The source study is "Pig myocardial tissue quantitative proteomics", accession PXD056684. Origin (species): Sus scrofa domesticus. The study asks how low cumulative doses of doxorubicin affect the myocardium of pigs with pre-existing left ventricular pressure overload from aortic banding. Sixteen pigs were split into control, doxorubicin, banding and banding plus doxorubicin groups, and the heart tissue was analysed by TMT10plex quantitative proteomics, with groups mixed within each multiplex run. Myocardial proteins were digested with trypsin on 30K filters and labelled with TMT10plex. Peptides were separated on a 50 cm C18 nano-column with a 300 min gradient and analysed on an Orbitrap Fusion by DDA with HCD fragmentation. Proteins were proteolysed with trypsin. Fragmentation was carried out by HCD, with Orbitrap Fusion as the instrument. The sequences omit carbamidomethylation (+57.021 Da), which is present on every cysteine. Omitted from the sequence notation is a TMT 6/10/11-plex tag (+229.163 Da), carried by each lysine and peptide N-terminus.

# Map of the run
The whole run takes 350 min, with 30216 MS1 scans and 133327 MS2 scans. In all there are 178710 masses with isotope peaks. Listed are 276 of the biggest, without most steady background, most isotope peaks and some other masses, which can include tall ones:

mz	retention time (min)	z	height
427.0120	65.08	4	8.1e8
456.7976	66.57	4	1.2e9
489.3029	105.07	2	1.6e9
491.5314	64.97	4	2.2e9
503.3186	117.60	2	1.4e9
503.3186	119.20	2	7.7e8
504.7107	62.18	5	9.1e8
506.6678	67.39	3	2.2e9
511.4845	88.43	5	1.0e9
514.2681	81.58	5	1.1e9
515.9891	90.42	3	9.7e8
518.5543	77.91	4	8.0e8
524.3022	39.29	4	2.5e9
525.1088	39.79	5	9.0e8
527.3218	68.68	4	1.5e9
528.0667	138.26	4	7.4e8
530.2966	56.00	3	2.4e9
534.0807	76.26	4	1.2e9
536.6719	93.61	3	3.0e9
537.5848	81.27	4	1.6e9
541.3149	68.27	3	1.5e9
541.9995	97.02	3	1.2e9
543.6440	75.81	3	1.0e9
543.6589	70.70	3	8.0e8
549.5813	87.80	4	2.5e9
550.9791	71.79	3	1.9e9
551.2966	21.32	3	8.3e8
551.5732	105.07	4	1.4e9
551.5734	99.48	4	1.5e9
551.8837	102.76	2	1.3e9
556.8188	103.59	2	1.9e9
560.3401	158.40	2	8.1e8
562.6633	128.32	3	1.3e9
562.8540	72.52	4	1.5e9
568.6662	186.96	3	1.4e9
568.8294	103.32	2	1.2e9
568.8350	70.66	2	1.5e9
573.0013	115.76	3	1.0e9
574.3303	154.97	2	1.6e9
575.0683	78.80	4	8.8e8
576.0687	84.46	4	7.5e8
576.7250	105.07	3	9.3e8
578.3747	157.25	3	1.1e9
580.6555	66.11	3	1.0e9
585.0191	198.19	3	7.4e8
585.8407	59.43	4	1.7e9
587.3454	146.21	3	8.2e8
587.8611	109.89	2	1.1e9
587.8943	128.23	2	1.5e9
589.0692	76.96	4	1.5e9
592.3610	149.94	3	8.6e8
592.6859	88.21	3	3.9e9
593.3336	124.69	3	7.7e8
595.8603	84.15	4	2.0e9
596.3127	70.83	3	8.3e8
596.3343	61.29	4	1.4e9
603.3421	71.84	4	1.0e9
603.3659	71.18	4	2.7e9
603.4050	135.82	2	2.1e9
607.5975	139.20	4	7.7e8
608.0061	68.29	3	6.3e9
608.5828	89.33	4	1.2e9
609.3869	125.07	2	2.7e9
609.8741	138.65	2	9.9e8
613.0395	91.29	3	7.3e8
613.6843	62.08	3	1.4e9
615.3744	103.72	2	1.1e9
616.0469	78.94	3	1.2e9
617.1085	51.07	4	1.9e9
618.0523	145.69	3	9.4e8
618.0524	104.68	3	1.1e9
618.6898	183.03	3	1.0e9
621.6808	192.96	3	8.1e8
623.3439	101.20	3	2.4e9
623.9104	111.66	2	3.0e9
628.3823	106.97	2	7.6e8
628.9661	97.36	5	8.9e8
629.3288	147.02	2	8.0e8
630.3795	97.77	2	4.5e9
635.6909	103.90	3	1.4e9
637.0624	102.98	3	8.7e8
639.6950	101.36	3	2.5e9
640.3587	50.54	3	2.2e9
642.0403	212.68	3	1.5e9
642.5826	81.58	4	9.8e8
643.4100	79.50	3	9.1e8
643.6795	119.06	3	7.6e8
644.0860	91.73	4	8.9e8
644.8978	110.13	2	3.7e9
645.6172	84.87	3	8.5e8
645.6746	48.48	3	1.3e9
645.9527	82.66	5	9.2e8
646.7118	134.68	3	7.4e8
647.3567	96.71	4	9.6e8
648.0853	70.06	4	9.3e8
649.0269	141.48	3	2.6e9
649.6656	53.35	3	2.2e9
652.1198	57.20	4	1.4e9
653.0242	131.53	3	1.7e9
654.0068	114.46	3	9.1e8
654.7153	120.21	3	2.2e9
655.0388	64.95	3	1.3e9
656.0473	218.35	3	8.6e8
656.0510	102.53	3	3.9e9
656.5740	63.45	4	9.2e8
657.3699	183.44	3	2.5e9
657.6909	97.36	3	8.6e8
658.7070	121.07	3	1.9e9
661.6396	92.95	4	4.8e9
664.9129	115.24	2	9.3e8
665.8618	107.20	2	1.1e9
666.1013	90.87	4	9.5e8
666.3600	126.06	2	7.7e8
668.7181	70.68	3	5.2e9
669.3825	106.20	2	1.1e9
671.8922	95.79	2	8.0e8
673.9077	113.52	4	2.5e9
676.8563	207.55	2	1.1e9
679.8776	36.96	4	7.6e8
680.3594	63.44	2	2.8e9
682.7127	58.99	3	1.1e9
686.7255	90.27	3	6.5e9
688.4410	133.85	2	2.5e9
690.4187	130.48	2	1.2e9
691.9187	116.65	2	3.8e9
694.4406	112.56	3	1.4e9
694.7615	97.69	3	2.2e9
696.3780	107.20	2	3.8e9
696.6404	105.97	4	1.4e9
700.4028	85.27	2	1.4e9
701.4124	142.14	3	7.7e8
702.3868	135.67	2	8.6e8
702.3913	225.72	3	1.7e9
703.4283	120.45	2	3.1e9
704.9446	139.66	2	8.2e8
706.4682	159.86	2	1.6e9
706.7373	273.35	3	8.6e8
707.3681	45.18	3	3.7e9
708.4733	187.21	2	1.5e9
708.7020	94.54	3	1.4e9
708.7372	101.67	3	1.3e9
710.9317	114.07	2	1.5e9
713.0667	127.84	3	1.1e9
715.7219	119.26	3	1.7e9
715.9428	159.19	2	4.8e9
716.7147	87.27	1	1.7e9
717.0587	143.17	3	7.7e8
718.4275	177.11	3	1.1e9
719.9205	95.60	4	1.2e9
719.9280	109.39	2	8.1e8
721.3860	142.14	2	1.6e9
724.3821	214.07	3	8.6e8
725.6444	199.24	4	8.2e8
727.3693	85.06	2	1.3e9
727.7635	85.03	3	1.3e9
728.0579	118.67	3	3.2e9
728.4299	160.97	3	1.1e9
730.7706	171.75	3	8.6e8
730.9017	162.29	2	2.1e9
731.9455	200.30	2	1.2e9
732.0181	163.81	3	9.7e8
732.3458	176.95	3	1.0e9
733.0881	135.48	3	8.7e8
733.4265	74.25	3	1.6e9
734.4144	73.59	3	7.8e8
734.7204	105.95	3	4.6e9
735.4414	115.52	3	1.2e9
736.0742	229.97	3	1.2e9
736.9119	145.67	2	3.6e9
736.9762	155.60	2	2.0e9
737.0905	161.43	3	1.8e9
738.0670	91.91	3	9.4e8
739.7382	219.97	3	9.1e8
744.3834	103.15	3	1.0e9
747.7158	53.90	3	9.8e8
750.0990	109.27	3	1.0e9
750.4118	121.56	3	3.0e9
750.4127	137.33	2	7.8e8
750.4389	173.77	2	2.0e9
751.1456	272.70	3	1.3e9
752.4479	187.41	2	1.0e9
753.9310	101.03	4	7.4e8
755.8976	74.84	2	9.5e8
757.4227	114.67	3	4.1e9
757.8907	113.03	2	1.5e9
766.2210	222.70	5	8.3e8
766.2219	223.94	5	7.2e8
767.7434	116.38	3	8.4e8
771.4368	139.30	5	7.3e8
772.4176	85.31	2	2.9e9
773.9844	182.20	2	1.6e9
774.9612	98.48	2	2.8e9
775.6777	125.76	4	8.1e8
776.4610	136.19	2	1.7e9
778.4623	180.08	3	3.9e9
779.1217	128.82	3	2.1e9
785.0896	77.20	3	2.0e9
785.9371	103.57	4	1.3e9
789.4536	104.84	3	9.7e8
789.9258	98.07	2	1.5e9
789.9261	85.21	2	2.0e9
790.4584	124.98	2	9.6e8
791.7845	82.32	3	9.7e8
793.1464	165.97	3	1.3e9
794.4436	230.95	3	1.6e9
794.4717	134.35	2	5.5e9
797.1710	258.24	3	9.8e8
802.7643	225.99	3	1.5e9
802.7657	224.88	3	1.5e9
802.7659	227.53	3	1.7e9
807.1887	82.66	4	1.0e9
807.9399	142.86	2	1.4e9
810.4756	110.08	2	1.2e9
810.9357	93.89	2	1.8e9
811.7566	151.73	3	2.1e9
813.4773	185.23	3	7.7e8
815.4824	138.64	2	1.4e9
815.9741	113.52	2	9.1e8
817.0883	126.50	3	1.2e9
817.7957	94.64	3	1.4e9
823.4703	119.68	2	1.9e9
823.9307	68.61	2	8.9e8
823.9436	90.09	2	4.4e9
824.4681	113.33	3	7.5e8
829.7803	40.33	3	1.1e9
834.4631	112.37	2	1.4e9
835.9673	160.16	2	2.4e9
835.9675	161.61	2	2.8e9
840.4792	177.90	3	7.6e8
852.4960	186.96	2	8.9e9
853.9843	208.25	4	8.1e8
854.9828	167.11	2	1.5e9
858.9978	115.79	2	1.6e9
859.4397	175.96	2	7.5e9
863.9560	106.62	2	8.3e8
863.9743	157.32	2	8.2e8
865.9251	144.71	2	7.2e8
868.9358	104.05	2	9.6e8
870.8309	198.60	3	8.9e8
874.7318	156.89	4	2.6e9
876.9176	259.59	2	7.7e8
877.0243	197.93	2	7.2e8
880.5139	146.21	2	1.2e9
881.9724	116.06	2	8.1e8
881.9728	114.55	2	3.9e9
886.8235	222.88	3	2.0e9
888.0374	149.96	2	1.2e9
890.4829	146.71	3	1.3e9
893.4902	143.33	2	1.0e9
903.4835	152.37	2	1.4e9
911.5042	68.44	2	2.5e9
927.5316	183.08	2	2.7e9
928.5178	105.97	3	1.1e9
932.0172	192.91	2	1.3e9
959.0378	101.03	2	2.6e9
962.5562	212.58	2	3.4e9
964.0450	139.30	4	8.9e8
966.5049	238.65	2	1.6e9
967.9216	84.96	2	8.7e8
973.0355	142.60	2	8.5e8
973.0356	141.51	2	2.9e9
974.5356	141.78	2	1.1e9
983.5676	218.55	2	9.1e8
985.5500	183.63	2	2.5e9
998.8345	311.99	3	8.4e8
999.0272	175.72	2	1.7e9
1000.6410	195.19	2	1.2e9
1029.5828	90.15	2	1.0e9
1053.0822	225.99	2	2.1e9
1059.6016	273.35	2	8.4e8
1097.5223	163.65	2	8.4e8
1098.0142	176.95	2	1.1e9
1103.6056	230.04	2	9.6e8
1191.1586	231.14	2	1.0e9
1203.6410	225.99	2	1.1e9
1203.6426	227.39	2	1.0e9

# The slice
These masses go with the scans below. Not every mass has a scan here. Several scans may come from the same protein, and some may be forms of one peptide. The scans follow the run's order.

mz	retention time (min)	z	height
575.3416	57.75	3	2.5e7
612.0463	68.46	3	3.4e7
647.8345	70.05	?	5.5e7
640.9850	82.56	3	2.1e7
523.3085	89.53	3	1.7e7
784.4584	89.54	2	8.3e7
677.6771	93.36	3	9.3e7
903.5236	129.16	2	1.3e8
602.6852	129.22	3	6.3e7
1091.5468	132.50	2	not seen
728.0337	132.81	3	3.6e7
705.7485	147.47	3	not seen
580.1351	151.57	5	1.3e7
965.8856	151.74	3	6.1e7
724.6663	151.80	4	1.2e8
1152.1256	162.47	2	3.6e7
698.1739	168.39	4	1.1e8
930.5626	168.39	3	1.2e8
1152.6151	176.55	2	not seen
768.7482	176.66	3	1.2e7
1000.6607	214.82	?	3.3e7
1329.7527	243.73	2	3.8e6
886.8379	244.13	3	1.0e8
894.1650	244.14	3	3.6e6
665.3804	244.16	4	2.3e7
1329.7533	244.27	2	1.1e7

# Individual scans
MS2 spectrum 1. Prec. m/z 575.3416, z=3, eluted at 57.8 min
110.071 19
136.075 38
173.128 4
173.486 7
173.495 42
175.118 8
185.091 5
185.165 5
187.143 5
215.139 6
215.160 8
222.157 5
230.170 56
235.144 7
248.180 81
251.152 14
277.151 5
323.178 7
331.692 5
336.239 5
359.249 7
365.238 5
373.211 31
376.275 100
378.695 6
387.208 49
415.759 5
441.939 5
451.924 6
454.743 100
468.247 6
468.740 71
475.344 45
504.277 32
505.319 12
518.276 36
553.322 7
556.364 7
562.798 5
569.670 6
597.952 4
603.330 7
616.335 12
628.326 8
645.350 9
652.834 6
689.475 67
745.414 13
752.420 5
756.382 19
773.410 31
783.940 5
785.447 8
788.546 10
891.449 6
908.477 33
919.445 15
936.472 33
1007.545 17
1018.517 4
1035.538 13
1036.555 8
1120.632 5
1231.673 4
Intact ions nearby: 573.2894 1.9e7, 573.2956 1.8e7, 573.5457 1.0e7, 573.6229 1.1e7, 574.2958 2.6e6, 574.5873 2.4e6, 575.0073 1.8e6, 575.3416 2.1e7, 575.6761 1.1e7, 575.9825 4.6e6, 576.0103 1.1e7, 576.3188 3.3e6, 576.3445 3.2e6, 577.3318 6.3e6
Leading candidate: RDSGQYVLTVK - 99%
From: Titin (A0A8D1CN76)
Assigned peaks: 136.08 -> imm. Y, 187.14 -> internal-LT-28, 215.14 -> internal-LT, 230.17 -> tag ion, 251.15 -> b2^2, 323.18 -> b4^2, 336.24 -> y4-18^2, 359.25 -> y1-17, 376.28 -> y1, 378.70 -> b5-17^2, 387.21 -> b5^2, 468.74 -> b6^2, 475.34 -> y2, 518.28 -> b7^2, 569.67 -> prec-17^3, 616.34 -> b9-18^2, 628.33 -> b4-17, 645.35 -> b4, 689.48 -> y4, 745.41 -> a5, 756.38 -> b5-17, 773.41 -> b5, 788.55 -> y5, 908.48 -> a6, 919.45 -> b6-17, 936.47 -> b6, 1007.55 -> a7, 1018.52 -> b7-17, 1035.54 -> b7

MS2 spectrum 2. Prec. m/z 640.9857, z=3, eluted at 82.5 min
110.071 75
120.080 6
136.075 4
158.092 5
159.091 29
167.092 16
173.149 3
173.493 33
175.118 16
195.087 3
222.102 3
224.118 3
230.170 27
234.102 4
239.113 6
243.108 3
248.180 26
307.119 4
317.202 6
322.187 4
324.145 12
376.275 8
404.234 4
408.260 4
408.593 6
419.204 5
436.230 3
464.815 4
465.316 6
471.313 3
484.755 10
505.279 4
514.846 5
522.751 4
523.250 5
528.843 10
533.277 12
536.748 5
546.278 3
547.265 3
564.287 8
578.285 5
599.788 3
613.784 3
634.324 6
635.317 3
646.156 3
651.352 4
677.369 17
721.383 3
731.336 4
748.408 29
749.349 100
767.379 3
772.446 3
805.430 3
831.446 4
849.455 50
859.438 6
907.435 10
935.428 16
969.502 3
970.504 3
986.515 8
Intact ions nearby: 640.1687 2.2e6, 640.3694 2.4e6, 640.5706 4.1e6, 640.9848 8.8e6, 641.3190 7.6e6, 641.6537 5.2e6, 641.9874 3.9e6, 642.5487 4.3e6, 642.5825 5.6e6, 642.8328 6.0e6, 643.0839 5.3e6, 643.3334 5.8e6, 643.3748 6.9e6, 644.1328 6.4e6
Leading candidate: SSETDWHTAIQNFR - 99%
From: Titin (A0A8D1CN76)
Assigned peaks: 110.07 -> imm. H, 120.08 -> imm. F, 158.09 -> y1-17, 159.09 -> imm. W, 175.12 -> y1, 230.17 -> tag ion, 239.11 -> internal-HT, 243.11 -> internal-QN, 317.20 -> b1, 322.19 -> y2, 324.15 -> internal-WH, 404.23 -> b2, 419.20 -> y3-17, 436.23 -> y3, 484.76 -> y8-18^2, 505.28 -> a3, 533.28 -> b3, 536.75 -> b7^2, 546.28 -> y4-18, 547.27 -> y4-17, 564.29 -> y4, 578.29 -> y9-17^2, 613.78 -> b9-18^2, 634.32 -> b4, 677.37 -> y5, 731.34 -> b5-18, 748.41 -> y6, 749.35 -> b5, 831.45 -> y7-18, 849.46 -> y7, 907.44 -> a6, 935.43 -> b6, 986.52 -> y8

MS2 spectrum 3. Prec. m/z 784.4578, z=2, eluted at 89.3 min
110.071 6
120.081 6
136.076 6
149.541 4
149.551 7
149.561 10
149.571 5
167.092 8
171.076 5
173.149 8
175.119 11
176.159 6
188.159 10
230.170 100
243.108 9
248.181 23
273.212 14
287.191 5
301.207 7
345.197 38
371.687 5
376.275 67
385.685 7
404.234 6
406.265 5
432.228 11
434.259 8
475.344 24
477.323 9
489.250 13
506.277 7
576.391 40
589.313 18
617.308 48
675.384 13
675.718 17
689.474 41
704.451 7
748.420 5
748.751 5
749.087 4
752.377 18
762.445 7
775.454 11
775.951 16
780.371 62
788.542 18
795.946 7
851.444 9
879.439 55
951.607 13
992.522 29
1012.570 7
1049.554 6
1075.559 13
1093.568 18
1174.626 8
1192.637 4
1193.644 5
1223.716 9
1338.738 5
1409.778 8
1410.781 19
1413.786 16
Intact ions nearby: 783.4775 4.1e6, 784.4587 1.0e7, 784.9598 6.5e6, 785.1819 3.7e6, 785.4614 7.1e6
Against scan 1, this peptide measures about 156.10 Da lighter. The peaks in common include scan 1's y1, y2, y4 and y5. Moved by the same mass: that scan's b4 to 489.25 (b3 here), b5 to 617.31 (b4 here), b6 to 780.37 (b5 here), b7 to 879.44 (b6 here).
Leading candidate: DSGQYVLTVK - 99%
From: Titin (A0A8D1CN76)
Assigned peaks: 136.08 -> imm. Y, 230.17 -> tag ion, 345.20 -> b1, 376.28 -> y1, 404.23 -> a2, 432.23 -> b2, 475.34 -> y2, 489.25 -> b3, 576.39 -> y3, 589.31 -> a4, 617.31 -> b4, 689.47 -> y4, 752.38 -> a5, 775.45 -> prec-18^2, 775.95 -> prec-17^2, 780.37 -> b5, 788.54 -> y5, 851.44 -> a6, 879.44 -> b6, 951.61 -> y6, 992.52 -> b7, 1075.56 -> b8-18, 1093.57 -> b8, 1174.63 -> b9-18, 1192.64 -> b9, 1193.64 -> b9+i, 1223.72 -> y9

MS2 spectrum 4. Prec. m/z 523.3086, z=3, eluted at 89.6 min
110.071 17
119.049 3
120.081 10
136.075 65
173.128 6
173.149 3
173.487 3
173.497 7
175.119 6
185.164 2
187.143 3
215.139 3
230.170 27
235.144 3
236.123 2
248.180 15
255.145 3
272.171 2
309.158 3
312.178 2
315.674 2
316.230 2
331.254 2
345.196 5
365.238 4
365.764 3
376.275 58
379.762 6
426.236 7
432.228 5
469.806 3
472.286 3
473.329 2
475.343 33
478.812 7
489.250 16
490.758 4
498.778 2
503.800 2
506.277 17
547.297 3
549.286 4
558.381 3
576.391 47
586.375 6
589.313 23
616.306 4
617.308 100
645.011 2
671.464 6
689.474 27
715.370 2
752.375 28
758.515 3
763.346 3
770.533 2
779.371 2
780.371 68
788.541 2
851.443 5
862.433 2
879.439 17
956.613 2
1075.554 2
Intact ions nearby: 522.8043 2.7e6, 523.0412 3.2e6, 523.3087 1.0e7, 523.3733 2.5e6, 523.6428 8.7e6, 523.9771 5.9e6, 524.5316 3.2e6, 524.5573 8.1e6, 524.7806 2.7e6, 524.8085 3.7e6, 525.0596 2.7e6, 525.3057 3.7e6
Same neutral mass as scan 3, at another charge and at about the same time. Recurring here: scan 3's b4, b5, b6, y1, y2, y3, y4 and y5.
Leading candidate: DSGQYVLTVK - 99%
From: Titin (A0A8D1CN76)
Assigned peaks: 136.08 -> imm. Y, 187.14 -> internal-LT-28, 215.14 -> internal-LT, 230.17 -> tag ion, 345.20 -> b1, 376.28 -> y1, 432.23 -> b2, 475.34 -> y2, 489.25 -> b3, 558.38 -> y3-18, 576.39 -> y3, 589.31 -> a4, 617.31 -> b4, 671.46 -> y4-18, 689.47 -> y4, 752.38 -> a5, 763.35 -> b5-17, 770.53 -> y5-18, 780.37 -> b5, 788.54 -> y5, 851.44 -> a6, 879.44 -> b6, 1075.55 -> b8-18

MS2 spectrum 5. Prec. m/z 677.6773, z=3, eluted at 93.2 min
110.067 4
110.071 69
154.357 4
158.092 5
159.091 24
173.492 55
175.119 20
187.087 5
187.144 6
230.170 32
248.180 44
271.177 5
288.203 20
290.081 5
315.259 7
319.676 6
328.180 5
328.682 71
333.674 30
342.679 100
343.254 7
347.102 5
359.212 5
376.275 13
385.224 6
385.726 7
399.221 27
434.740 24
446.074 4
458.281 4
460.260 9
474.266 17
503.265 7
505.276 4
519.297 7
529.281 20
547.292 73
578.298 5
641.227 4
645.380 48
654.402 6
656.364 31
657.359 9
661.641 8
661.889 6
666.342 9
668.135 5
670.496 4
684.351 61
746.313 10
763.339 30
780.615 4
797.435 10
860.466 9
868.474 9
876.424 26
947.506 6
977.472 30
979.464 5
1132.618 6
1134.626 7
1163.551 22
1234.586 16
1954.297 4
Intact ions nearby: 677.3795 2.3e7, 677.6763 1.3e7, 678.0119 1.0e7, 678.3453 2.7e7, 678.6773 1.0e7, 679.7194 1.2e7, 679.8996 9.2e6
Leading candidate: ETSHLAWTICEGELR - 99%
From: Titin (A0A8D1CN76)
Assigned peaks: 110.07 -> imm. H, 158.09 -> y1-17, 159.09 -> imm. W, 175.12 -> y1, 230.17 -> tag ion, 271.18 -> y2-17, 288.20 -> y2, 290.08 -> internal-CE, 333.67 -> b4-18^2, 342.68 -> b4^2, 347.10 -> internal-CEG, 359.21 -> b1, 399.22 -> b5^2, 434.74 -> b6^2, 460.26 -> b2, 474.27 -> y4, 519.30 -> a3, 529.28 -> b3-18, 547.29 -> b3, 578.30 -> b8^2, 666.34 -> b4-18, 684.35 -> b4, 746.31 -> y6-17, 763.34 -> y6, 797.44 -> b5, 868.47 -> b6, 876.42 -> y7, 977.47 -> y8, 1163.55 -> y9, 1234.59 -> y10

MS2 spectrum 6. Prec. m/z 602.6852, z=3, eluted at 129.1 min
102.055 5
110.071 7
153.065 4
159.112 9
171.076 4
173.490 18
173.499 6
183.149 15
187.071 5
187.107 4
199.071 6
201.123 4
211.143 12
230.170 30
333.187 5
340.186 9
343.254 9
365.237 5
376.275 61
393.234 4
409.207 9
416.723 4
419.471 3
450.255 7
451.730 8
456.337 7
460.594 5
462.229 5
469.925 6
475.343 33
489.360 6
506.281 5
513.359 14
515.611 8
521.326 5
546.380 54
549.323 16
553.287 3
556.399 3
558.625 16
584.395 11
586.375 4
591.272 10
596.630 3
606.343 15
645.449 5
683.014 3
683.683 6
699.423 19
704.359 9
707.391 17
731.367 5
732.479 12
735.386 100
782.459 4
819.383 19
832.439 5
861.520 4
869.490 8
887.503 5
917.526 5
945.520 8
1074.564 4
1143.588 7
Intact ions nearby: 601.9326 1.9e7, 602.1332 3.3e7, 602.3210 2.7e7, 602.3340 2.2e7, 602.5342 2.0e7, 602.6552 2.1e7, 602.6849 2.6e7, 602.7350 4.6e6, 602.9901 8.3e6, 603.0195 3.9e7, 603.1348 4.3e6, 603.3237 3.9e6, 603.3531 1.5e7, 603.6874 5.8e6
Leading candidate: YGVGEPLESVAVK - 99%
From: Titin (A0A8D1CN76)
Assigned peaks: 102.06 -> imm. E, 159.11 -> internal-SV-28, 183.15 -> internal-PL-28, 187.07 -> internal-GE, 187.11 -> internal-SV, 211.14 -> internal-PL, 230.17 -> tag ion, 340.19 -> internal-EPL, 365.24 -> a1, 376.28 -> y1, 393.23 -> b1, 450.26 -> b2, 475.34 -> y2, 521.33 -> a3, 546.38 -> y3, 549.32 -> b3, 606.34 -> b4, 645.45 -> y4, 707.39 -> a5, 732.48 -> y5, 735.39 -> b5, 832.44 -> b6, 861.52 -> y6, 917.53 -> a7, 945.52 -> b7, 1074.56 -> b8, 1143.59 -> b9-18
Looks chimeric with: ILGADTSVDLEETGR (3+), giving 333.19 -> y3, 456.34 -> b2, 462.23 -> y4, 513.36 -> b3, 584.40 -> b4, 591.27 -> y5, 699.42 -> b5, 704.36 -> y6, 819.38 -> y7, 887.50 -> b7

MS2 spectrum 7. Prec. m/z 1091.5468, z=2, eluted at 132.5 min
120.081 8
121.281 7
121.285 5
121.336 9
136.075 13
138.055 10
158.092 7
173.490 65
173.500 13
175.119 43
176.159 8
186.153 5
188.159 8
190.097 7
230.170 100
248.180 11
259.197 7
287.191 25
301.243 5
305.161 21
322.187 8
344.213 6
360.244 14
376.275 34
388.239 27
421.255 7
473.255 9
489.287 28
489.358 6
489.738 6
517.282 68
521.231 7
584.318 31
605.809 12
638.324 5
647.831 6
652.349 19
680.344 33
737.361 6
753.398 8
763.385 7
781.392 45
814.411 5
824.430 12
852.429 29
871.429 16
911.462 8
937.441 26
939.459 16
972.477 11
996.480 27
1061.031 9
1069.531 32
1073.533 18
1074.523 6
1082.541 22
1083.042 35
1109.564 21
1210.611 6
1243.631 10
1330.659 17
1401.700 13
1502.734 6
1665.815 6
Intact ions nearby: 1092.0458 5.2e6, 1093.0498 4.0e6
Leading candidate: GTEYTASGLTTGTEYVFR - 99%
From: Titin (A0A8D1CN76)
Assigned peaks: 120.08 -> imm. F, 136.08 -> imm. Y, 158.09 -> y1-17, 175.12 -> y1, 230.17 -> tag ion, 259.20 -> a1, 287.19 -> b1, 305.16 -> y2-17, 322.19 -> y2, 360.24 -> a2, 388.24 -> b2, 421.26 -> y3, 489.29 -> a3, 517.28 -> b3, 584.32 -> y4, 652.35 -> a4, 680.34 -> b4, 753.40 -> a5, 763.39 -> b5-18, 781.39 -> b5, 814.41 -> y6, 824.43 -> a6, 852.43 -> b6, 871.43 -> y7, 911.46 -> a7, 939.46 -> b7, 972.48 -> y8, 996.48 -> b8, 1073.53 -> y9, 1082.54 -> prec-18^2, 1083.04 -> prec-17^2, 1109.56 -> b9, 1210.61 -> b10, 1243.63 -> y11, 1330.66 -> y12, 1401.70 -> y13, 1502.73 -> y14, 1665.82 -> y15

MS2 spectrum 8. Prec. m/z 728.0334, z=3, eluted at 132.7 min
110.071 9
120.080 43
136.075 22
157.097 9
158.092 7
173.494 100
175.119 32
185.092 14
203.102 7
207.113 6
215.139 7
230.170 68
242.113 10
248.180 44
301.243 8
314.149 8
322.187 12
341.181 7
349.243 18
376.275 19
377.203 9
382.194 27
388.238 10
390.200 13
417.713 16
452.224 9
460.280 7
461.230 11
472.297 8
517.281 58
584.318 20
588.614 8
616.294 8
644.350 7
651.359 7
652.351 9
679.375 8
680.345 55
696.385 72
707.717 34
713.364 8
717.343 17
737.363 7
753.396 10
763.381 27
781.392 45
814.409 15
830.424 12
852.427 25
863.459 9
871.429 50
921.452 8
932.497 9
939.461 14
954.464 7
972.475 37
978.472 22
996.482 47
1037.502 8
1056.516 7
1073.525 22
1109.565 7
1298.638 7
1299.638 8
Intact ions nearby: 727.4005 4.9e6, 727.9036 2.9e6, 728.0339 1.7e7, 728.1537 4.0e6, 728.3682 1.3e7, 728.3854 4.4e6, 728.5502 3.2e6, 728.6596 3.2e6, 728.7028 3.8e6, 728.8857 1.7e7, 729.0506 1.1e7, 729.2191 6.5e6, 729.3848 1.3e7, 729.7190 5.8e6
Same neutral mass as scan 7, in a different charge state and at about the same time. The peaks in common include scan 7's b9, y1, y2, y4, y6, y7, y8 and y9.
Leading candidate: GTEYTASGLTTGTEYVFR - 99%
From: Titin (A0A8D1CN76)
Assigned peaks: 120.08 -> imm. F, 136.08 -> imm. Y, 158.09 -> y1-17, 175.12 -> y1, 185.09 -> internal-TT-18, 203.10 -> internal-TT, 215.14 -> internal-LT, 230.17 -> tag ion, 322.19 -> y2, 388.24 -> b2, 517.28 -> b3, 584.32 -> y4, 652.35 -> a4, 680.35 -> b4, 713.36 -> y5, 753.40 -> a5, 763.38 -> b5-18, 781.39 -> b5, 814.41 -> y6, 852.43 -> b6, 871.43 -> y7, 921.45 -> b7-18, 939.46 -> b7, 954.46 -> y8-18, 972.48 -> y8, 978.47 -> b8-18, 996.48 -> b8, 1073.53 -> y9, 1109.57 -> b9

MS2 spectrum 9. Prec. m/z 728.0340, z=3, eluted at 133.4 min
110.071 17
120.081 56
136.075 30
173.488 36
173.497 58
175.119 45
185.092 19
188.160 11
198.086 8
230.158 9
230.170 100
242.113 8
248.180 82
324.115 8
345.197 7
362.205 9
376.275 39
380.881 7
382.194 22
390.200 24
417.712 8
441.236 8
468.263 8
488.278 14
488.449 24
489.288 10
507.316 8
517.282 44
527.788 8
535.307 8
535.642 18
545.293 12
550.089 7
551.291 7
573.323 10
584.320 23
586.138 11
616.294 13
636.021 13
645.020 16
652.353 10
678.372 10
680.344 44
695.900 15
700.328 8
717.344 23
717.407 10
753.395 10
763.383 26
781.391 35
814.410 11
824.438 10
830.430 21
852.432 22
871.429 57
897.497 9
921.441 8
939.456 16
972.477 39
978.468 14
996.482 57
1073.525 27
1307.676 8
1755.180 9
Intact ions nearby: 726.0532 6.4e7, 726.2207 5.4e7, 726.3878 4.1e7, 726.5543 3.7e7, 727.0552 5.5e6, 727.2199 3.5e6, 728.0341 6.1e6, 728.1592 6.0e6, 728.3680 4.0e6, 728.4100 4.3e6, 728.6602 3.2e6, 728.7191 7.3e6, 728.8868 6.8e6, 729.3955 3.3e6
Same neutral mass as scan 7, in a different charge state. Shared peaks include scan 7's b7, b8, y1, y4, y6, y7, y8 and y9.
Leading candidate: GTEYTASGLTTGTEYVFR - 99%
From: Titin (A0A8D1CN76)
Assigned peaks: 120.08 -> imm. F, 136.08 -> imm. Y, 175.12 -> y1, 230.17 -> tag ion, 489.29 -> a3, 517.28 -> b3, 584.32 -> y4, 652.35 -> a4, 680.34 -> b4, 753.40 -> a5, 763.38 -> b5-18, 781.39 -> b5, 814.41 -> y6, 824.44 -> a6, 852.43 -> b6, 871.43 -> y7, 939.46 -> b7, 972.48 -> y8, 978.47 -> b8-18, 996.48 -> b8, 1073.53 -> y9

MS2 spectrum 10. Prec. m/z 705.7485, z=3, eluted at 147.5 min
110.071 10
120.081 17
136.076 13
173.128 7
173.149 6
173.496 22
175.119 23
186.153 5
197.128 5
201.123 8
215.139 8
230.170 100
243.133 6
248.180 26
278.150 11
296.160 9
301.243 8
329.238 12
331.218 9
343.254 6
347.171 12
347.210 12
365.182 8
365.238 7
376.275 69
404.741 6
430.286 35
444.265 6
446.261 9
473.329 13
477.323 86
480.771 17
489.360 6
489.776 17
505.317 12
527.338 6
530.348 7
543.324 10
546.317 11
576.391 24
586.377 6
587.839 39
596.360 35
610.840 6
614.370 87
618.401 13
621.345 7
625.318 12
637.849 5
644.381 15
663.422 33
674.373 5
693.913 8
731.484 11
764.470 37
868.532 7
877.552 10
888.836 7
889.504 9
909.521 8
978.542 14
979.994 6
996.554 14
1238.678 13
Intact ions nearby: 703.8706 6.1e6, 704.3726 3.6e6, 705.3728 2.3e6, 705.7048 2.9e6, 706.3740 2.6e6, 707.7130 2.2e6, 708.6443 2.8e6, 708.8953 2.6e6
Leading candidate: TVPSPPTSLEITSVTK - 99%
From: Titin (A0A8D1CN76)
Assigned peaks: 173.13 -> internal-SL-28, 197.13 -> internal-VP, 201.12 -> internal-SL, 215.14 -> internal-IT, 230.17 -> tag ion, 243.13 -> internal-LE, 278.15 -> internal-PPT-18, 296.16 -> internal-PPT, 331.22 -> b1, 376.28 -> y1, 430.29 -> b2, 477.32 -> y2, 527.34 -> b3, 576.39 -> y3, 586.38 -> a4, 596.36 -> b4-18, 614.37 -> b4, 625.32 -> internal-PPTSLE, 663.42 -> y4, 764.47 -> y5, 877.55 -> y6, 909.52 -> b7, 978.54 -> b8-18, 996.55 -> b8, 1238.68 -> b10

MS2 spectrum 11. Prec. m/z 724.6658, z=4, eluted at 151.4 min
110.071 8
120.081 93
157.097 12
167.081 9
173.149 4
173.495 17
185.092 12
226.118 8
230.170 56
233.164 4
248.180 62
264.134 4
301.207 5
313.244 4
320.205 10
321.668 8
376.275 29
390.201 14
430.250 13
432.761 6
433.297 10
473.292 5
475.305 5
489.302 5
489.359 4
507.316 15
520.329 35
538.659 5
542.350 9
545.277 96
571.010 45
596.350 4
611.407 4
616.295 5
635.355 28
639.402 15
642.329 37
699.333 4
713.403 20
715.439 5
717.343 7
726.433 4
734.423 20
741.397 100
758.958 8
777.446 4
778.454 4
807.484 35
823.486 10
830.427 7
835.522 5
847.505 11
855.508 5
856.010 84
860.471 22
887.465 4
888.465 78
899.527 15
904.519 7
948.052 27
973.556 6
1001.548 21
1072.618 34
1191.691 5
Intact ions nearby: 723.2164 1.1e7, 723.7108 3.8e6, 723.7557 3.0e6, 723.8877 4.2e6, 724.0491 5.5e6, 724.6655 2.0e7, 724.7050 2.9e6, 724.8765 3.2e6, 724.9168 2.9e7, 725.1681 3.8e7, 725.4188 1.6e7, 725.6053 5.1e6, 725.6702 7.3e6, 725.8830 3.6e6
Leading candidate: AEDPVFLPSPPSKPQIVDSGK - 99%
From: Titin (A0A8D1CN76)
Assigned peaks: 120.08 -> imm. F, 157.10 -> internal-PS-28, 167.08 -> internal-PS-18, 185.09 -> internal-PS, 226.12 -> internal-PQ, 230.17 -> tag ion, 301.21 -> b1, 376.28 -> y1, 430.25 -> b2, 433.30 -> y2, 520.33 -> y3, 538.66 -> y11^3, 542.35 -> internal-PSK, 545.28 -> b3, 571.01 -> y12^3, 635.36 -> y4, 639.40 -> internal-PPSK, 642.33 -> b4, 713.40 -> a5, 715.44 -> y9^2, 734.42 -> y5, 741.40 -> b5, 758.96 -> y10^2, 807.48 -> y11^2, 823.49 -> internal-PSPPSK, 847.51 -> y6, 856.01 -> y12^2, 860.47 -> a6, 888.47 -> b6, 899.53 -> y13^2, 948.05 -> y14^2, 973.56 -> a7, 1001.55 -> b7, 1072.62 -> y8

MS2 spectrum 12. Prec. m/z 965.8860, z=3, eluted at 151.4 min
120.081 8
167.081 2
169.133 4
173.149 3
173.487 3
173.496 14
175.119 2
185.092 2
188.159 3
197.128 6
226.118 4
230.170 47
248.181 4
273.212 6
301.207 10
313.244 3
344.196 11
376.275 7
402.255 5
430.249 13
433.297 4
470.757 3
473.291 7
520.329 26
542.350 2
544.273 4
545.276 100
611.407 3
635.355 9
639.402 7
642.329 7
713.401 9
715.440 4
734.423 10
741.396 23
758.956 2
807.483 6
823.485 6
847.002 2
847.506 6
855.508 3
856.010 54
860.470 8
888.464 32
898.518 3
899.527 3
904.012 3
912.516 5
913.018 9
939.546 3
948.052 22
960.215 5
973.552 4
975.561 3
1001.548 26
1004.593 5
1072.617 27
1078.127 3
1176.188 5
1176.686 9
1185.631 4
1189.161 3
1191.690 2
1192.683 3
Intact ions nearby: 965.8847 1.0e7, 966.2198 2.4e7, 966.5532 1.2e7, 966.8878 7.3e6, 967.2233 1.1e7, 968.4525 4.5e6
The same neutral mass as scan 11, at another charge and at about the same time. Recurring here: scan 11's y6, y8, y9^2, y10^2, y11^2, y12^2, y13^2 and y14^2.
Leading candidate: AEDPVFLPSPPSKPQIVDSGK - 99%
From: Titin (A0A8D1CN76)
Assigned peaks: 120.08 -> imm. F, 167.08 -> internal-PS-18, 169.13 -> internal-PV-28, 185.09 -> internal-PS, 197.13 -> internal-PV, 226.12 -> internal-PQ, 230.17 -> tag ion, 273.21 -> a1, 301.21 -> b1, 344.20 -> internal-PVF, 376.28 -> y1, 402.26 -> a2, 430.25 -> b2, 433.30 -> y2, 520.33 -> y3, 542.35 -> internal-PSK, 545.28 -> b3, 635.36 -> y4, 639.40 -> internal-PPSK, 642.33 -> b4, 713.40 -> a5, 715.44 -> y9^2, 734.42 -> y5, 741.40 -> b5, 758.96 -> y10^2, 807.48 -> y11^2, 823.49 -> internal-PSPPSK, 847.00 -> y12-18^2, 847.51 -> y6, 856.01 -> y12^2, 860.47 -> a6, 888.46 -> b6, 899.53 -> y13^2, 904.01 -> b13-17^2, 912.52 -> b13^2, 913.02 -> b13^2+i, 939.55 -> y14-17^2, 948.05 -> y14^2, 960.22 -> prec-17^3, 973.55 -> a7, 975.56 -> y7, 1001.55 -> b7, 1004.59 -> y15^2, 1072.62 -> y8, 1078.13 -> y16^2, 1176.19 -> y18^2, 1176.69 -> y18^2+i, 1185.63 -> b9

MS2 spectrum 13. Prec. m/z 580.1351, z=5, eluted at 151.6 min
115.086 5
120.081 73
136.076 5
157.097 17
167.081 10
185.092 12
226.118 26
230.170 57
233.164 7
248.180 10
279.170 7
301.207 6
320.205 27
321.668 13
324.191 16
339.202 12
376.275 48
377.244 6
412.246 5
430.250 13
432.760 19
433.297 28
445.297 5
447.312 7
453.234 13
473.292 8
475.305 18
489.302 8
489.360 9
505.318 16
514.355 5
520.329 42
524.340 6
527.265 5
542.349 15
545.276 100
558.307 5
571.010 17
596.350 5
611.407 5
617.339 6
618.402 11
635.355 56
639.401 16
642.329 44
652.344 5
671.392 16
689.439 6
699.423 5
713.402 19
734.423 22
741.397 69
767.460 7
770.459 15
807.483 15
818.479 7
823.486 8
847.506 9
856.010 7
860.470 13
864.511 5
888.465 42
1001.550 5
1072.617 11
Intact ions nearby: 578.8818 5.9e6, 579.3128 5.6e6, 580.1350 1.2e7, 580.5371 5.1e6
Leading candidate: AEDPVFLPSPPSKPQIVDSGK as its M+1 isotope - 99%
From: Titin (A0A8D1CN76)
Assigned peaks: 120.08 -> imm. F, 157.10 -> internal-PS-28, 167.08 -> internal-PS-18, 185.09 -> internal-PS, 226.12 -> internal-PQ, 230.17 -> tag ion, 301.21 -> b1, 339.20 -> internal-PQI, 376.28 -> y1, 430.25 -> b2, 433.30 -> y2, 445.30 -> internal-SK, 520.33 -> y3, 524.34 -> internal-PSK-18, 527.27 -> b3-18, 542.35 -> internal-PSK, 545.28 -> b3, 571.01 -> y12^3, 617.34 -> y4-18, 635.36 -> y4, 639.40 -> internal-PPSK, 642.33 -> b4, 713.40 -> a5, 734.42 -> y5, 741.40 -> b5, 767.46 -> internal-PSKPQ, 807.48 -> y11^2, 823.49 -> internal-PSPPSK, 847.51 -> y6, 856.01 -> y12^2, 860.47 -> a6, 864.51 -> internal-PPSKPQ, 888.47 -> b6, 1001.55 -> b7, 1072.62 -> y8

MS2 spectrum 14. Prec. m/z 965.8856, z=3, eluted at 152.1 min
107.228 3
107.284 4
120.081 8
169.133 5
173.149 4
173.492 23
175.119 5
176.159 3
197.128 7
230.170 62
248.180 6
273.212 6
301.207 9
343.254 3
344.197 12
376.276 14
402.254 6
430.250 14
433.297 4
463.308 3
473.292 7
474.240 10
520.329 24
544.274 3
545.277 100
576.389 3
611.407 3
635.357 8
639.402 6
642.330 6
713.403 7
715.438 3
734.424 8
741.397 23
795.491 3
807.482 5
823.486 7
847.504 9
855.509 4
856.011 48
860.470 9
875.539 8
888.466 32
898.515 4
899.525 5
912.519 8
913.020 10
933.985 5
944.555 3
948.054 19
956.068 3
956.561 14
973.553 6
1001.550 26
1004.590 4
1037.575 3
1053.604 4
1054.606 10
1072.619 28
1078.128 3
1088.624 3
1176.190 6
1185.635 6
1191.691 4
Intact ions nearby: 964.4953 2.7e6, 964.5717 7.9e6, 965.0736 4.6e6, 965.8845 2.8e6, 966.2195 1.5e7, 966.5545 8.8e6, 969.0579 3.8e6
Same neutral mass as scan 11, in a different charge state. Recurring here: that scan's y5, y6, y8, y9^2, y11^2, y12^2, y13^2 and y14^2.
Leading candidate: AEDPVFLPSPPSKPQIVDSGK - 99%
From: Titin (A0A8D1CN76)
Assigned peaks: 120.08 -> imm. F, 169.13 -> internal-PV-28, 197.13 -> internal-PV, 230.17 -> tag ion, 273.21 -> a1, 301.21 -> b1, 344.20 -> internal-PVF, 376.28 -> y1, 402.25 -> a2, 430.25 -> b2, 433.30 -> y2, 520.33 -> y3, 545.28 -> b3, 635.36 -> y4, 639.40 -> internal-PPSK, 642.33 -> b4, 713.40 -> a5, 715.44 -> y9^2, 734.42 -> y5, 741.40 -> b5, 807.48 -> y11^2, 823.49 -> internal-PSPPSK, 847.50 -> y6, 856.01 -> y12^2, 860.47 -> a6, 888.47 -> b6, 899.53 -> y13^2, 912.52 -> b13^2, 913.02 -> b13^2+i, 948.05 -> y14^2, 973.55 -> a7, 1001.55 -> b7, 1004.59 -> y15^2, 1054.61 -> y8-18, 1072.62 -> y8, 1078.13 -> y16^2, 1176.19 -> y18^2, 1185.64 -> b9

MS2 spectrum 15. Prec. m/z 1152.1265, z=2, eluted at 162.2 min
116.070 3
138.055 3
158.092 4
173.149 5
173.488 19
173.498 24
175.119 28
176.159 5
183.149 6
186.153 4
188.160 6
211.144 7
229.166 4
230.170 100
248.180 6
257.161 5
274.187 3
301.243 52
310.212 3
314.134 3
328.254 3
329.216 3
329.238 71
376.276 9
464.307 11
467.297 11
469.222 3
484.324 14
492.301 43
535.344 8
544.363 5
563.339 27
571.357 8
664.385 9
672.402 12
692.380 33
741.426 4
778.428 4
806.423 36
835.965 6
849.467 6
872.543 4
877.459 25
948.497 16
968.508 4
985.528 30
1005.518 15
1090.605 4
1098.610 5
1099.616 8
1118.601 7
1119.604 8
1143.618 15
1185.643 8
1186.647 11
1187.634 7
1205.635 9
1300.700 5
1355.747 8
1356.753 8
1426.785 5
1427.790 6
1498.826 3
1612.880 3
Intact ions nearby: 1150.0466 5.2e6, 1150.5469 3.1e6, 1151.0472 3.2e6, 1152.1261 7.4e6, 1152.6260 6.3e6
Leading candidate: VYAENAAGLSLPSETSPLVR - 99%
From: Titin (A0A8D1CN76)
Assigned peaks: 158.09 -> y1-17, 175.12 -> y1, 183.15 -> internal-LP-28, 211.14 -> internal-LP, 230.17 -> tag ion, 257.16 -> y2-17, 274.19 -> y2, 301.24 -> a1, 310.21 -> internal-PLV, 314.13 -> internal-PSE, 329.24 -> b1, 464.31 -> a2, 467.30 -> y4-17, 484.32 -> y4, 492.30 -> b2, 535.34 -> a3, 563.34 -> b3, 571.36 -> y5, 664.39 -> a4, 672.40 -> y6, 692.38 -> b4, 778.43 -> a5, 806.42 -> b5, 849.47 -> a6, 877.46 -> b6, 948.50 -> b7, 968.51 -> y9-17, 985.53 -> y9, 1005.52 -> b8, 1090.61 -> a9, 1098.61 -> y10, 1118.60 -> b9, 1119.60 -> b9+i, 1143.62 -> prec-17^2, 1185.64 -> y11, 1186.65 -> y11+i, 1205.64 -> b10, 1300.70 -> b11-18, 1355.75 -> y13, 1356.75 -> y13+i, 1426.79 -> y14, 1427.79 -> y14+i

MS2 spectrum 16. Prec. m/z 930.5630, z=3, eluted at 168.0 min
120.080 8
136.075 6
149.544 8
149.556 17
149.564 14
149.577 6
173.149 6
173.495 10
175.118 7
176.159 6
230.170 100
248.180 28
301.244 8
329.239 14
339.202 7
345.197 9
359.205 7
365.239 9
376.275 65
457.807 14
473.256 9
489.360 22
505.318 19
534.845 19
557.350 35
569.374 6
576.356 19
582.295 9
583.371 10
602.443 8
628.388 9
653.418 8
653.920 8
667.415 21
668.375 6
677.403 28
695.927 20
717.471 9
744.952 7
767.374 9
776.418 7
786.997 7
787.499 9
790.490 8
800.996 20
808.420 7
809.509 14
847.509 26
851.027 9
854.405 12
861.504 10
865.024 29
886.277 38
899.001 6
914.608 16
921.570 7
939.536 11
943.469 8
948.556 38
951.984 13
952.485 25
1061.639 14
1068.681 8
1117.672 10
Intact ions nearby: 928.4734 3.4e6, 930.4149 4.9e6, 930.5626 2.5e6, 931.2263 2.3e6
Leading candidate: VLDKPGPPAGPLQITGLTAEK - 99%
From: Titin (A0A8D1CN76)
Assigned peaks: 230.17 -> tag ion, 301.24 -> a1, 329.24 -> b1, 339.20 -> y4^2, 376.28 -> y1, 457.81 -> b4^2, 505.32 -> y2, 534.85 -> b6^2, 557.35 -> b3, 576.36 -> y3, 583.37 -> b7^2, 667.42 -> b9^2, 677.40 -> y4, 695.93 -> b10^2, 790.49 -> y5, 801.00 -> b12^2, 847.51 -> y6, 861.50 -> y15^2, 865.02 -> b13^2, 914.61 -> b4, 921.57 -> b14^2, 948.56 -> y7, 1061.64 -> y8, 1068.68 -> b6

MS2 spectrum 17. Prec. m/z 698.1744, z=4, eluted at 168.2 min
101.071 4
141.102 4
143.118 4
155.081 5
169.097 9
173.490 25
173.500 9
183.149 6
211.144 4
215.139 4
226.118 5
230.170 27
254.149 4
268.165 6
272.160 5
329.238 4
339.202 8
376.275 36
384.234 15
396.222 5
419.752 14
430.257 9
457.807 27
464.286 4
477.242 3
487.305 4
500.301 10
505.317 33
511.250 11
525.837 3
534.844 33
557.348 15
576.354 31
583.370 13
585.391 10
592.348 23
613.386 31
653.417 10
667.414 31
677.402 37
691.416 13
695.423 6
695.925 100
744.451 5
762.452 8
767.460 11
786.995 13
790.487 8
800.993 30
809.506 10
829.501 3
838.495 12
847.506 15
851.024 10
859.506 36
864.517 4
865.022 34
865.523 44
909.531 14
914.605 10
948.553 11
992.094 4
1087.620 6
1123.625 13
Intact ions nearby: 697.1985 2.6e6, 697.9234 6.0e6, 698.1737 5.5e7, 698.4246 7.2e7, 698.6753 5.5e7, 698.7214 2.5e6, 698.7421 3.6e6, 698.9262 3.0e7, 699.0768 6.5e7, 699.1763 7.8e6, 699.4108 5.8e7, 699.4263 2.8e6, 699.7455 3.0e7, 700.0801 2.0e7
The same neutral mass as scan 16, at another charge and at about the same time. Recurring here: scan 16's y1, y2, y3, y4, y4^2, y5, y6 and y7.
Leading candidate: VLDKPGPPAGPLQITGLTAEK - 99%
From: Titin (A0A8D1CN76)
Assigned peaks: 101.07 -> imm. Q, 141.10 -> internal-PA-28, 155.08 -> internal-PG, 169.10 -> internal-PA, 183.15 -> internal-PL-28, 211.14 -> internal-PL, 215.14 -> internal-IT, 226.12 -> internal-PAG, 230.17 -> tag ion, 254.15 -> internal-ITG-18, 268.17 -> internal-GPL, 272.16 -> internal-ITG, 329.24 -> b1, 339.20 -> y4^2, 376.28 -> y1, 396.22 -> internal-GPLQ, 457.81 -> b4^2, 477.24 -> internal-PGPPAG, 487.31 -> y2-18, 505.32 -> y2, 525.84 -> b6-18^2, 534.84 -> b6^2, 557.35 -> b3, 576.35 -> y3, 583.37 -> b7^2, 667.41 -> b9^2, 677.40 -> y4, 691.42 -> y11-18^2, 695.93 -> b10^2, 744.45 -> b11^2, 790.49 -> y5, 800.99 -> b12^2, 829.50 -> y6-18, 847.51 -> y6, 865.02 -> b13^2, 865.52 -> b13^2+i, 914.61 -> b4, 948.55 -> y7, 992.09 -> b16-17^2
Looks chimeric with: GVNLPGAAVDLPAVSEK (3+), giving 500.30 -> b3, 592.35 -> y3, 613.39 -> b4, 762.45 -> y5, 767.46 -> b6, 838.50 -> b7, 859.51 -> y6, 909.53 -> b8, 1087.62 -> y8, 1123.63 -> b10

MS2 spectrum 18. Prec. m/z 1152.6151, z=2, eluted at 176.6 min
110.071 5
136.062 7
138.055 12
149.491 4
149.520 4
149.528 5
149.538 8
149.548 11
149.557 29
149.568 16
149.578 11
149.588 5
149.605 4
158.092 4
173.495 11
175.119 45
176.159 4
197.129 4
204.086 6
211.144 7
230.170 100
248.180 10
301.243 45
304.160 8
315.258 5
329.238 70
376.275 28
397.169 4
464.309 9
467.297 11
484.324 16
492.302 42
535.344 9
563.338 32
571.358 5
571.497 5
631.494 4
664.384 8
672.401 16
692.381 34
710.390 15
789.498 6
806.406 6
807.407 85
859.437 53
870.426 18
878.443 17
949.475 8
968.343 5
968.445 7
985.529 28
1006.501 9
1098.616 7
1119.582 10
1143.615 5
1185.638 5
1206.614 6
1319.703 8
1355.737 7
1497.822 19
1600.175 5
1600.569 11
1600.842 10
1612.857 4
Against scan 15, this peptide measures about 0.98 Da heavier. Recurring here: that scan's b4, y1, y4, y5, y6, y9, y10 and y11. Moved by the same mass: scan 15's b5 to 807.41, b6 to 878.44, b7 to 949.48, b8 to 1006.50, b9 to 1119.58.
Leading candidate: VYAEN(+0.98)AAGLSLPSETSPLVR - 99%
From: Titin (A0A8D1CN76)
Assigned peaks: 158.09 -> y1-17, 175.12 -> y1, 211.14 -> internal-LP, 230.17 -> tag ion, 301.24 -> a1, 329.24 -> b1, 464.31 -> a2, 467.30 -> y4-17, 484.32 -> y4, 492.30 -> b2, 535.34 -> a3, 563.34 -> b3, 571.36 -> y5, 664.38 -> a4, 672.40 -> y6, 692.38 -> b4, 807.41 -> b5, 878.44 -> b6, 949.48 -> b7, 985.53 -> y9, 1006.50 -> b8, 1098.62 -> y10, 1119.58 -> b9, 1143.62 -> prec-18^2, 1185.64 -> y11, 1206.61 -> b10, 1319.70 -> b11, 1497.82 -> y15, 1612.86 -> y16

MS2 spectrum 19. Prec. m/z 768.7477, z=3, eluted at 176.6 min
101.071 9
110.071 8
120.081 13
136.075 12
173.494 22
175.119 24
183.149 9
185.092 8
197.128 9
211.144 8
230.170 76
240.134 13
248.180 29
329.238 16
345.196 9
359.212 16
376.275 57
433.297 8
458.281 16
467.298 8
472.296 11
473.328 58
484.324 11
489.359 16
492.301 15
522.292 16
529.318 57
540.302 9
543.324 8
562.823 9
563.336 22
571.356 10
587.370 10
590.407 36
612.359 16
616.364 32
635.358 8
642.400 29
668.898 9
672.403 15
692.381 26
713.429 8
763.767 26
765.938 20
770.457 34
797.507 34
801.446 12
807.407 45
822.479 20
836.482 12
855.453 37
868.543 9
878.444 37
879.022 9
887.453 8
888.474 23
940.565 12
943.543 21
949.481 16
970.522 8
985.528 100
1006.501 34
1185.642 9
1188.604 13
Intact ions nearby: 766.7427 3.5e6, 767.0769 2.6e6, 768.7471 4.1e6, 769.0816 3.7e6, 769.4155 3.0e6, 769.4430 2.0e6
The same neutral mass as scan 18, at another charge and at about the same time. The peaks in common include that scan's b7, b8, y1, y4, y5, y6, y9 and y11.
Leading candidate: VYAEN(+0.98)AAGLSLPSETSPLVR - 99%
From: Titin (A0A8D1CN76)
Assigned peaks: 136.08 -> imm. Y, 175.12 -> y1, 230.17 -> tag ion, 329.24 -> b1, 467.30 -> y4-17, 484.32 -> y4, 492.30 -> b2, 563.34 -> b3, 571.36 -> y5, 672.40 -> y6, 692.38 -> b4, 801.45 -> y7, 807.41 -> b5, 878.44 -> b6, 888.47 -> y8, 949.48 -> b7, 985.53 -> y9, 1006.50 -> b8, 1185.64 -> y11, 1188.60 -> b10-18

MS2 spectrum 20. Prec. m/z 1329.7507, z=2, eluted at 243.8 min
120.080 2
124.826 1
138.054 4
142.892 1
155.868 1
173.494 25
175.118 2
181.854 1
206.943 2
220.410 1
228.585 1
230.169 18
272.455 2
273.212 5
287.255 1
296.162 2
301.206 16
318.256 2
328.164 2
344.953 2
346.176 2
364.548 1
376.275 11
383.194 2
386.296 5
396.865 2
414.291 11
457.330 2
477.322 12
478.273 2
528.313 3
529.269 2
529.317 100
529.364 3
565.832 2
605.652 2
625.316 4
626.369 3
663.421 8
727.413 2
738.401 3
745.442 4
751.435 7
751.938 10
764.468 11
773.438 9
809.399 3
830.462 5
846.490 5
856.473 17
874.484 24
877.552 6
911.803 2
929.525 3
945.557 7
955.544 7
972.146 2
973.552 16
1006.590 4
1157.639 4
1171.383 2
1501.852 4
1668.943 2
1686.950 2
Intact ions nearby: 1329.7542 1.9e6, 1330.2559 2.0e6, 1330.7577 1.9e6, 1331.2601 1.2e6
Against scan 10, the neutral mass is about 543.26 Da heavier. The peaks in common include that scan's y1, y2, y4, y5 and y6. Moved by the same mass: scan 10's b1 to 874.48 (b6 here), b2 to 973.55 (b7 here), b4 to 1157.64 (b9 here).
Leading candidate: ALDPFTVPSPPTSLEITSVTK - 99%
From: Titin (A0A8D1CN76)
Assigned peaks: 120.08 -> imm. F, 230.17 -> tag ion, 273.21 -> a1, 296.16 -> internal-PPT, 301.21 -> b1, 328.16 -> internal-PFT-18, 346.18 -> internal-PFT, 376.28 -> y1, 383.19 -> internal-SPPT, 386.30 -> a2, 414.29 -> b2, 477.32 -> y2, 529.32 -> b3, 625.32 -> internal-PPTSLE, 626.37 -> b4, 663.42 -> y4, 745.44 -> a5, 751.44 -> y12^2, 751.94 -> y12^2+i, 764.47 -> y5, 773.44 -> b5, 846.49 -> a6, 856.47 -> b6-18, 874.48 -> b6, 877.55 -> y6, 945.56 -> a7, 955.54 -> b7-18, 973.55 -> b7, 1006.59 -> y7, 1157.64 -> b9, 1501.85 -> y12

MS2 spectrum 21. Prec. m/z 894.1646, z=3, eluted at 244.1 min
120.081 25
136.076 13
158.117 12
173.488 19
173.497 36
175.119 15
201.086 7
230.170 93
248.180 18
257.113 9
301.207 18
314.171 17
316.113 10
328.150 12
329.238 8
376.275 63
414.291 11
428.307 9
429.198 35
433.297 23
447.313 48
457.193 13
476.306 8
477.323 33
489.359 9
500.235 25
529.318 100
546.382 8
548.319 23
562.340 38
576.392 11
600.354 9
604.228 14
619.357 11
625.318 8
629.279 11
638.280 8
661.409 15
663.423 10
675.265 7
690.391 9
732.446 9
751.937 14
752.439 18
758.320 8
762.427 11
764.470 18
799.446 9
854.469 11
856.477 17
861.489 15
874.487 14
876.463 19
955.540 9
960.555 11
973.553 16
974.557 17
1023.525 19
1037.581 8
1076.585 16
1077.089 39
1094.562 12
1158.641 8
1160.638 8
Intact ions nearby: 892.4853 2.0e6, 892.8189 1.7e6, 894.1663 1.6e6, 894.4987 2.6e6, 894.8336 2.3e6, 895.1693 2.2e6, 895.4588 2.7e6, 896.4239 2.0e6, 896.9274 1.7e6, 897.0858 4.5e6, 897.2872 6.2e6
Against scan 20, the neutral mass is about 21.99 Da heavier. Shared peaks include scan 20's b2, b3, b6, b7, y1, y2, y4 and y5. Shifted by that mass, divided by the ion's charge: that scan's y12^2 to 762.43.
Leading candidate: ALDPFTVPSPPTSLEITSVTK + a sodium ion in place of a proton (+21.982 Da) (site open) - 90%
From: Titin (A0A8D1CN76)
Assigned peaks: 120.08 -> imm. F, 230.17 -> tag ion, 301.21 -> b1, 376.28 -> y1, 414.29 -> b2, 477.32 -> y2, 529.32 -> b3, 576.39 -> y3, 663.42 -> y4, 762.43 -> y12^2, 764.47 -> y5, 854.47 -> y14^2, 856.48 -> b6-18, 874.49 -> b6, 955.54 -> b7-18, 973.55 -> b7, 974.56 -> b7+i, 1076.59 -> y18^2, 1077.09 -> y18^2+i

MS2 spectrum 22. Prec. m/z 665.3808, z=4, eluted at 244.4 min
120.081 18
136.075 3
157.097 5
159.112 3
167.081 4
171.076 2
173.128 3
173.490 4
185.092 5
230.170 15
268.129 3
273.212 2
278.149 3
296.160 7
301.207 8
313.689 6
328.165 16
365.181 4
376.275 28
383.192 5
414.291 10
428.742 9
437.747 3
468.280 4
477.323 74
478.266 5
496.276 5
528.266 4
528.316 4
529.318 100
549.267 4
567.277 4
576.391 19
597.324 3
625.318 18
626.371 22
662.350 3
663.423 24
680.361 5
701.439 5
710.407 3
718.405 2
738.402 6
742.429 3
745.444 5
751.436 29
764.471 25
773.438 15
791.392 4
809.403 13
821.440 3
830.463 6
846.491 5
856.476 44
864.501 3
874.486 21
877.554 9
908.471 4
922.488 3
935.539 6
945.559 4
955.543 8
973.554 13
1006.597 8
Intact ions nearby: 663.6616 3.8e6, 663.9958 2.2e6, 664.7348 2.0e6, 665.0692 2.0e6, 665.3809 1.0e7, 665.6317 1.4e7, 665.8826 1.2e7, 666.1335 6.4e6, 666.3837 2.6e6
Same neutral mass as scan 20, in a different charge state. Shared peaks include that scan's b7, y1, y2, y4, y5, y6, y7 and y12^2.
Leading candidate: ALDPFTVPSPPTSLEITSVTK - 99%
From: Titin (A0A8D1CN76)
Assigned peaks: 120.08 -> imm. F, 157.10 -> internal-PS-28, 167.08 -> internal-PS-18, 185.09 -> internal-PS, 230.17 -> tag ion, 273.21 -> a1, 278.15 -> internal-PPT-18, 296.16 -> internal-PPT, 301.21 -> b1, 376.28 -> y1, 383.19 -> internal-SPPT, 414.29 -> b2, 477.32 -> y2, 496.28 -> internal-PPTSL, 528.27 -> internal-PTSLE, 529.32 -> b3, 567.28 -> internal-PSPPTS, 576.39 -> y3, 625.32 -> internal-PPTSLE, 626.37 -> b4, 663.42 -> y4, 742.43 -> y12-18^2, 745.44 -> a5, 751.44 -> y12^2, 764.47 -> y5, 773.44 -> b5, 846.49 -> a6, 856.48 -> b6-18, 874.49 -> b6, 877.55 -> y6, 945.56 -> a7, 955.54 -> b7-18, 973.55 -> b7, 1006.60 -> y7
Looks chimeric with: GLTSLYALILNNNK (3+), giving 701.44 -> b5, 718.41 -> y4, 864.50 -> b6, 935.54 -> b7

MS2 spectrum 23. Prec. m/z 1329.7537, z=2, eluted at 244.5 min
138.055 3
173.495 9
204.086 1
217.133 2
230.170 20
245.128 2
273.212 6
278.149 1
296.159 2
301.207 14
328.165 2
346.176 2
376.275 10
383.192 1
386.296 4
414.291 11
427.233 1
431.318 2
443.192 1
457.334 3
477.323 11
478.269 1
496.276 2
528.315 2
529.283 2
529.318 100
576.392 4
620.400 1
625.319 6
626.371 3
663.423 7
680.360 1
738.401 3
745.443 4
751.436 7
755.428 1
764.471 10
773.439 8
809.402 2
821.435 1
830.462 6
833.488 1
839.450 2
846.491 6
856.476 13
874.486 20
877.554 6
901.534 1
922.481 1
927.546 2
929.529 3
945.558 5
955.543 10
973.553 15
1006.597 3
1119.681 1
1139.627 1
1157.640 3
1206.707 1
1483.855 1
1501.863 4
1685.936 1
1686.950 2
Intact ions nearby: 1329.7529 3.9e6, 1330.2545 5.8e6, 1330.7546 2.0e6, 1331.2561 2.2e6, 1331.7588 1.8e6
Same neutral mass as scan 22, in a different charge state and at about the same time. Shared peaks include that scan's y1, y2, y3, y4, y5, y6, y7 and y12^2.
Leading candidate: ALDPFTVPSPPTSLEITSVTK - 99%
From: Titin (A0A8D1CN76)
Assigned peaks: 217.13 -> internal-PF-28, 230.17 -> tag ion, 245.13 -> internal-PF, 273.21 -> a1, 278.15 -> internal-PPT-18, 296.16 -> internal-PPT, 301.21 -> b1, 328.17 -> internal-PFT-18, 346.18 -> internal-PFT, 376.28 -> y1, 383.19 -> internal-SPPT, 386.30 -> a2, 414.29 -> b2, 477.32 -> y2, 496.28 -> internal-PPTSL, 529.32 -> b3, 576.39 -> y3, 625.32 -> internal-PPTSLE, 626.37 -> b4, 663.42 -> y4, 745.44 -> a5, 751.44 -> y12^2, 755.43 -> b5-18, 764.47 -> y5, 773.44 -> b5, 846.49 -> a6, 856.48 -> b6-18, 874.49 -> b6, 877.55 -> y6, 945.56 -> a7, 955.54 -> b7-18, 973.55 -> b7, 1006.60 -> y7, 1119.68 -> y8, 1139.63 -> b9-18, 1157.64 -> b9, 1206.71 -> y9, 1483.86 -> y12-18, 1501.86 -> y12, 1685.94 -> y14, 1686.95 -> y14+i

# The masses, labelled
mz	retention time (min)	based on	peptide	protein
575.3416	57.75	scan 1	RDSGQYVLTVK	Titin (A0A8D1CN76)
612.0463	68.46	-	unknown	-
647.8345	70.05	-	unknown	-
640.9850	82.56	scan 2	SSETDWHTAIQNFR	Titin (A0A8D1CN76)
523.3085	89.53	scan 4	DSGQYVLTVK	Titin (A0A8D1CN76)
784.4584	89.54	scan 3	DSGQYVLTVK	Titin (A0A8D1CN76)
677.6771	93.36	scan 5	ETSHLAWTICEGELR	Titin (A0A8D1CN76)
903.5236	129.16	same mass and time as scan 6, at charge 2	YGVGEPLESVAVK	Titin (A0A8D1CN76)
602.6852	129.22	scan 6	YGVGEPLESVAVK	Titin (A0A8D1CN76)
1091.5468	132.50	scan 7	GTEYTASGLTTGTEYVFR	Titin (A0A8D1CN76)
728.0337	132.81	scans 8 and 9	GTEYTASGLTTGTEYVFR	Titin (A0A8D1CN76)
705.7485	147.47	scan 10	TVPSPPTSLEITSVTK	Titin (A0A8D1CN76)
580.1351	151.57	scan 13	AEDPVFLPSPPSKPQIVDSGK as its M+1 isotope	Titin (A0A8D1CN76)
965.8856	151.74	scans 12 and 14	AEDPVFLPSPPSKPQIVDSGK	Titin (A0A8D1CN76)
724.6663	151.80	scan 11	AEDPVFLPSPPSKPQIVDSGK	Titin (A0A8D1CN76)
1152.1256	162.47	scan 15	VYAENAAGLSLPSETSPLVR	Titin (A0A8D1CN76)
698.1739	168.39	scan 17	VLDKPGPPAGPLQITGLTAEK	Titin (A0A8D1CN76)
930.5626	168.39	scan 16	VLDKPGPPAGPLQITGLTAEK	Titin (A0A8D1CN76)
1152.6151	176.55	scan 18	VYAEN(+0.98)AAGLSLPSETSPLVR	Titin (A0A8D1CN76)
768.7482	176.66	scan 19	VYAEN(+0.98)AAGLSLPSETSPLVR	Titin (A0A8D1CN76)
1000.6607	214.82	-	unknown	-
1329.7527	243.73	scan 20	ALDPFTVPSPPTSLEITSVTK	Titin (A0A8D1CN76)
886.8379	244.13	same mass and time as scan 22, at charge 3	ALDPFTVPSPPTSLEITSVTK	Titin (A0A8D1CN76)
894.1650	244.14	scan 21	ALDPFTVPSPPTSLEITSVTK, carrying a sodium ion in place of a proton (+21.982 Da) at an undetermined site	Titin (A0A8D1CN76)
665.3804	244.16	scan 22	ALDPFTVPSPPTSLEITSVTK	Titin (A0A8D1CN76)
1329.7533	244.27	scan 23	ALDPFTVPSPPTSLEITSVTK	Titin (A0A8D1CN76)

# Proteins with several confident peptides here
- Scans 1, 2, 3, 4, 5, 6, 7, 8, 9, 10, 11, 12, 13, 14, 15, 16, 17, 18, 19, 20, 21, 22 and 23: 11 peptides of Titin (A0A8D1CN76). These scans cover residues 19452-19462, 19476-19496, 19521-19535, 19560-19593, 19654-19694 and 19722-19753 of its 27023 residues.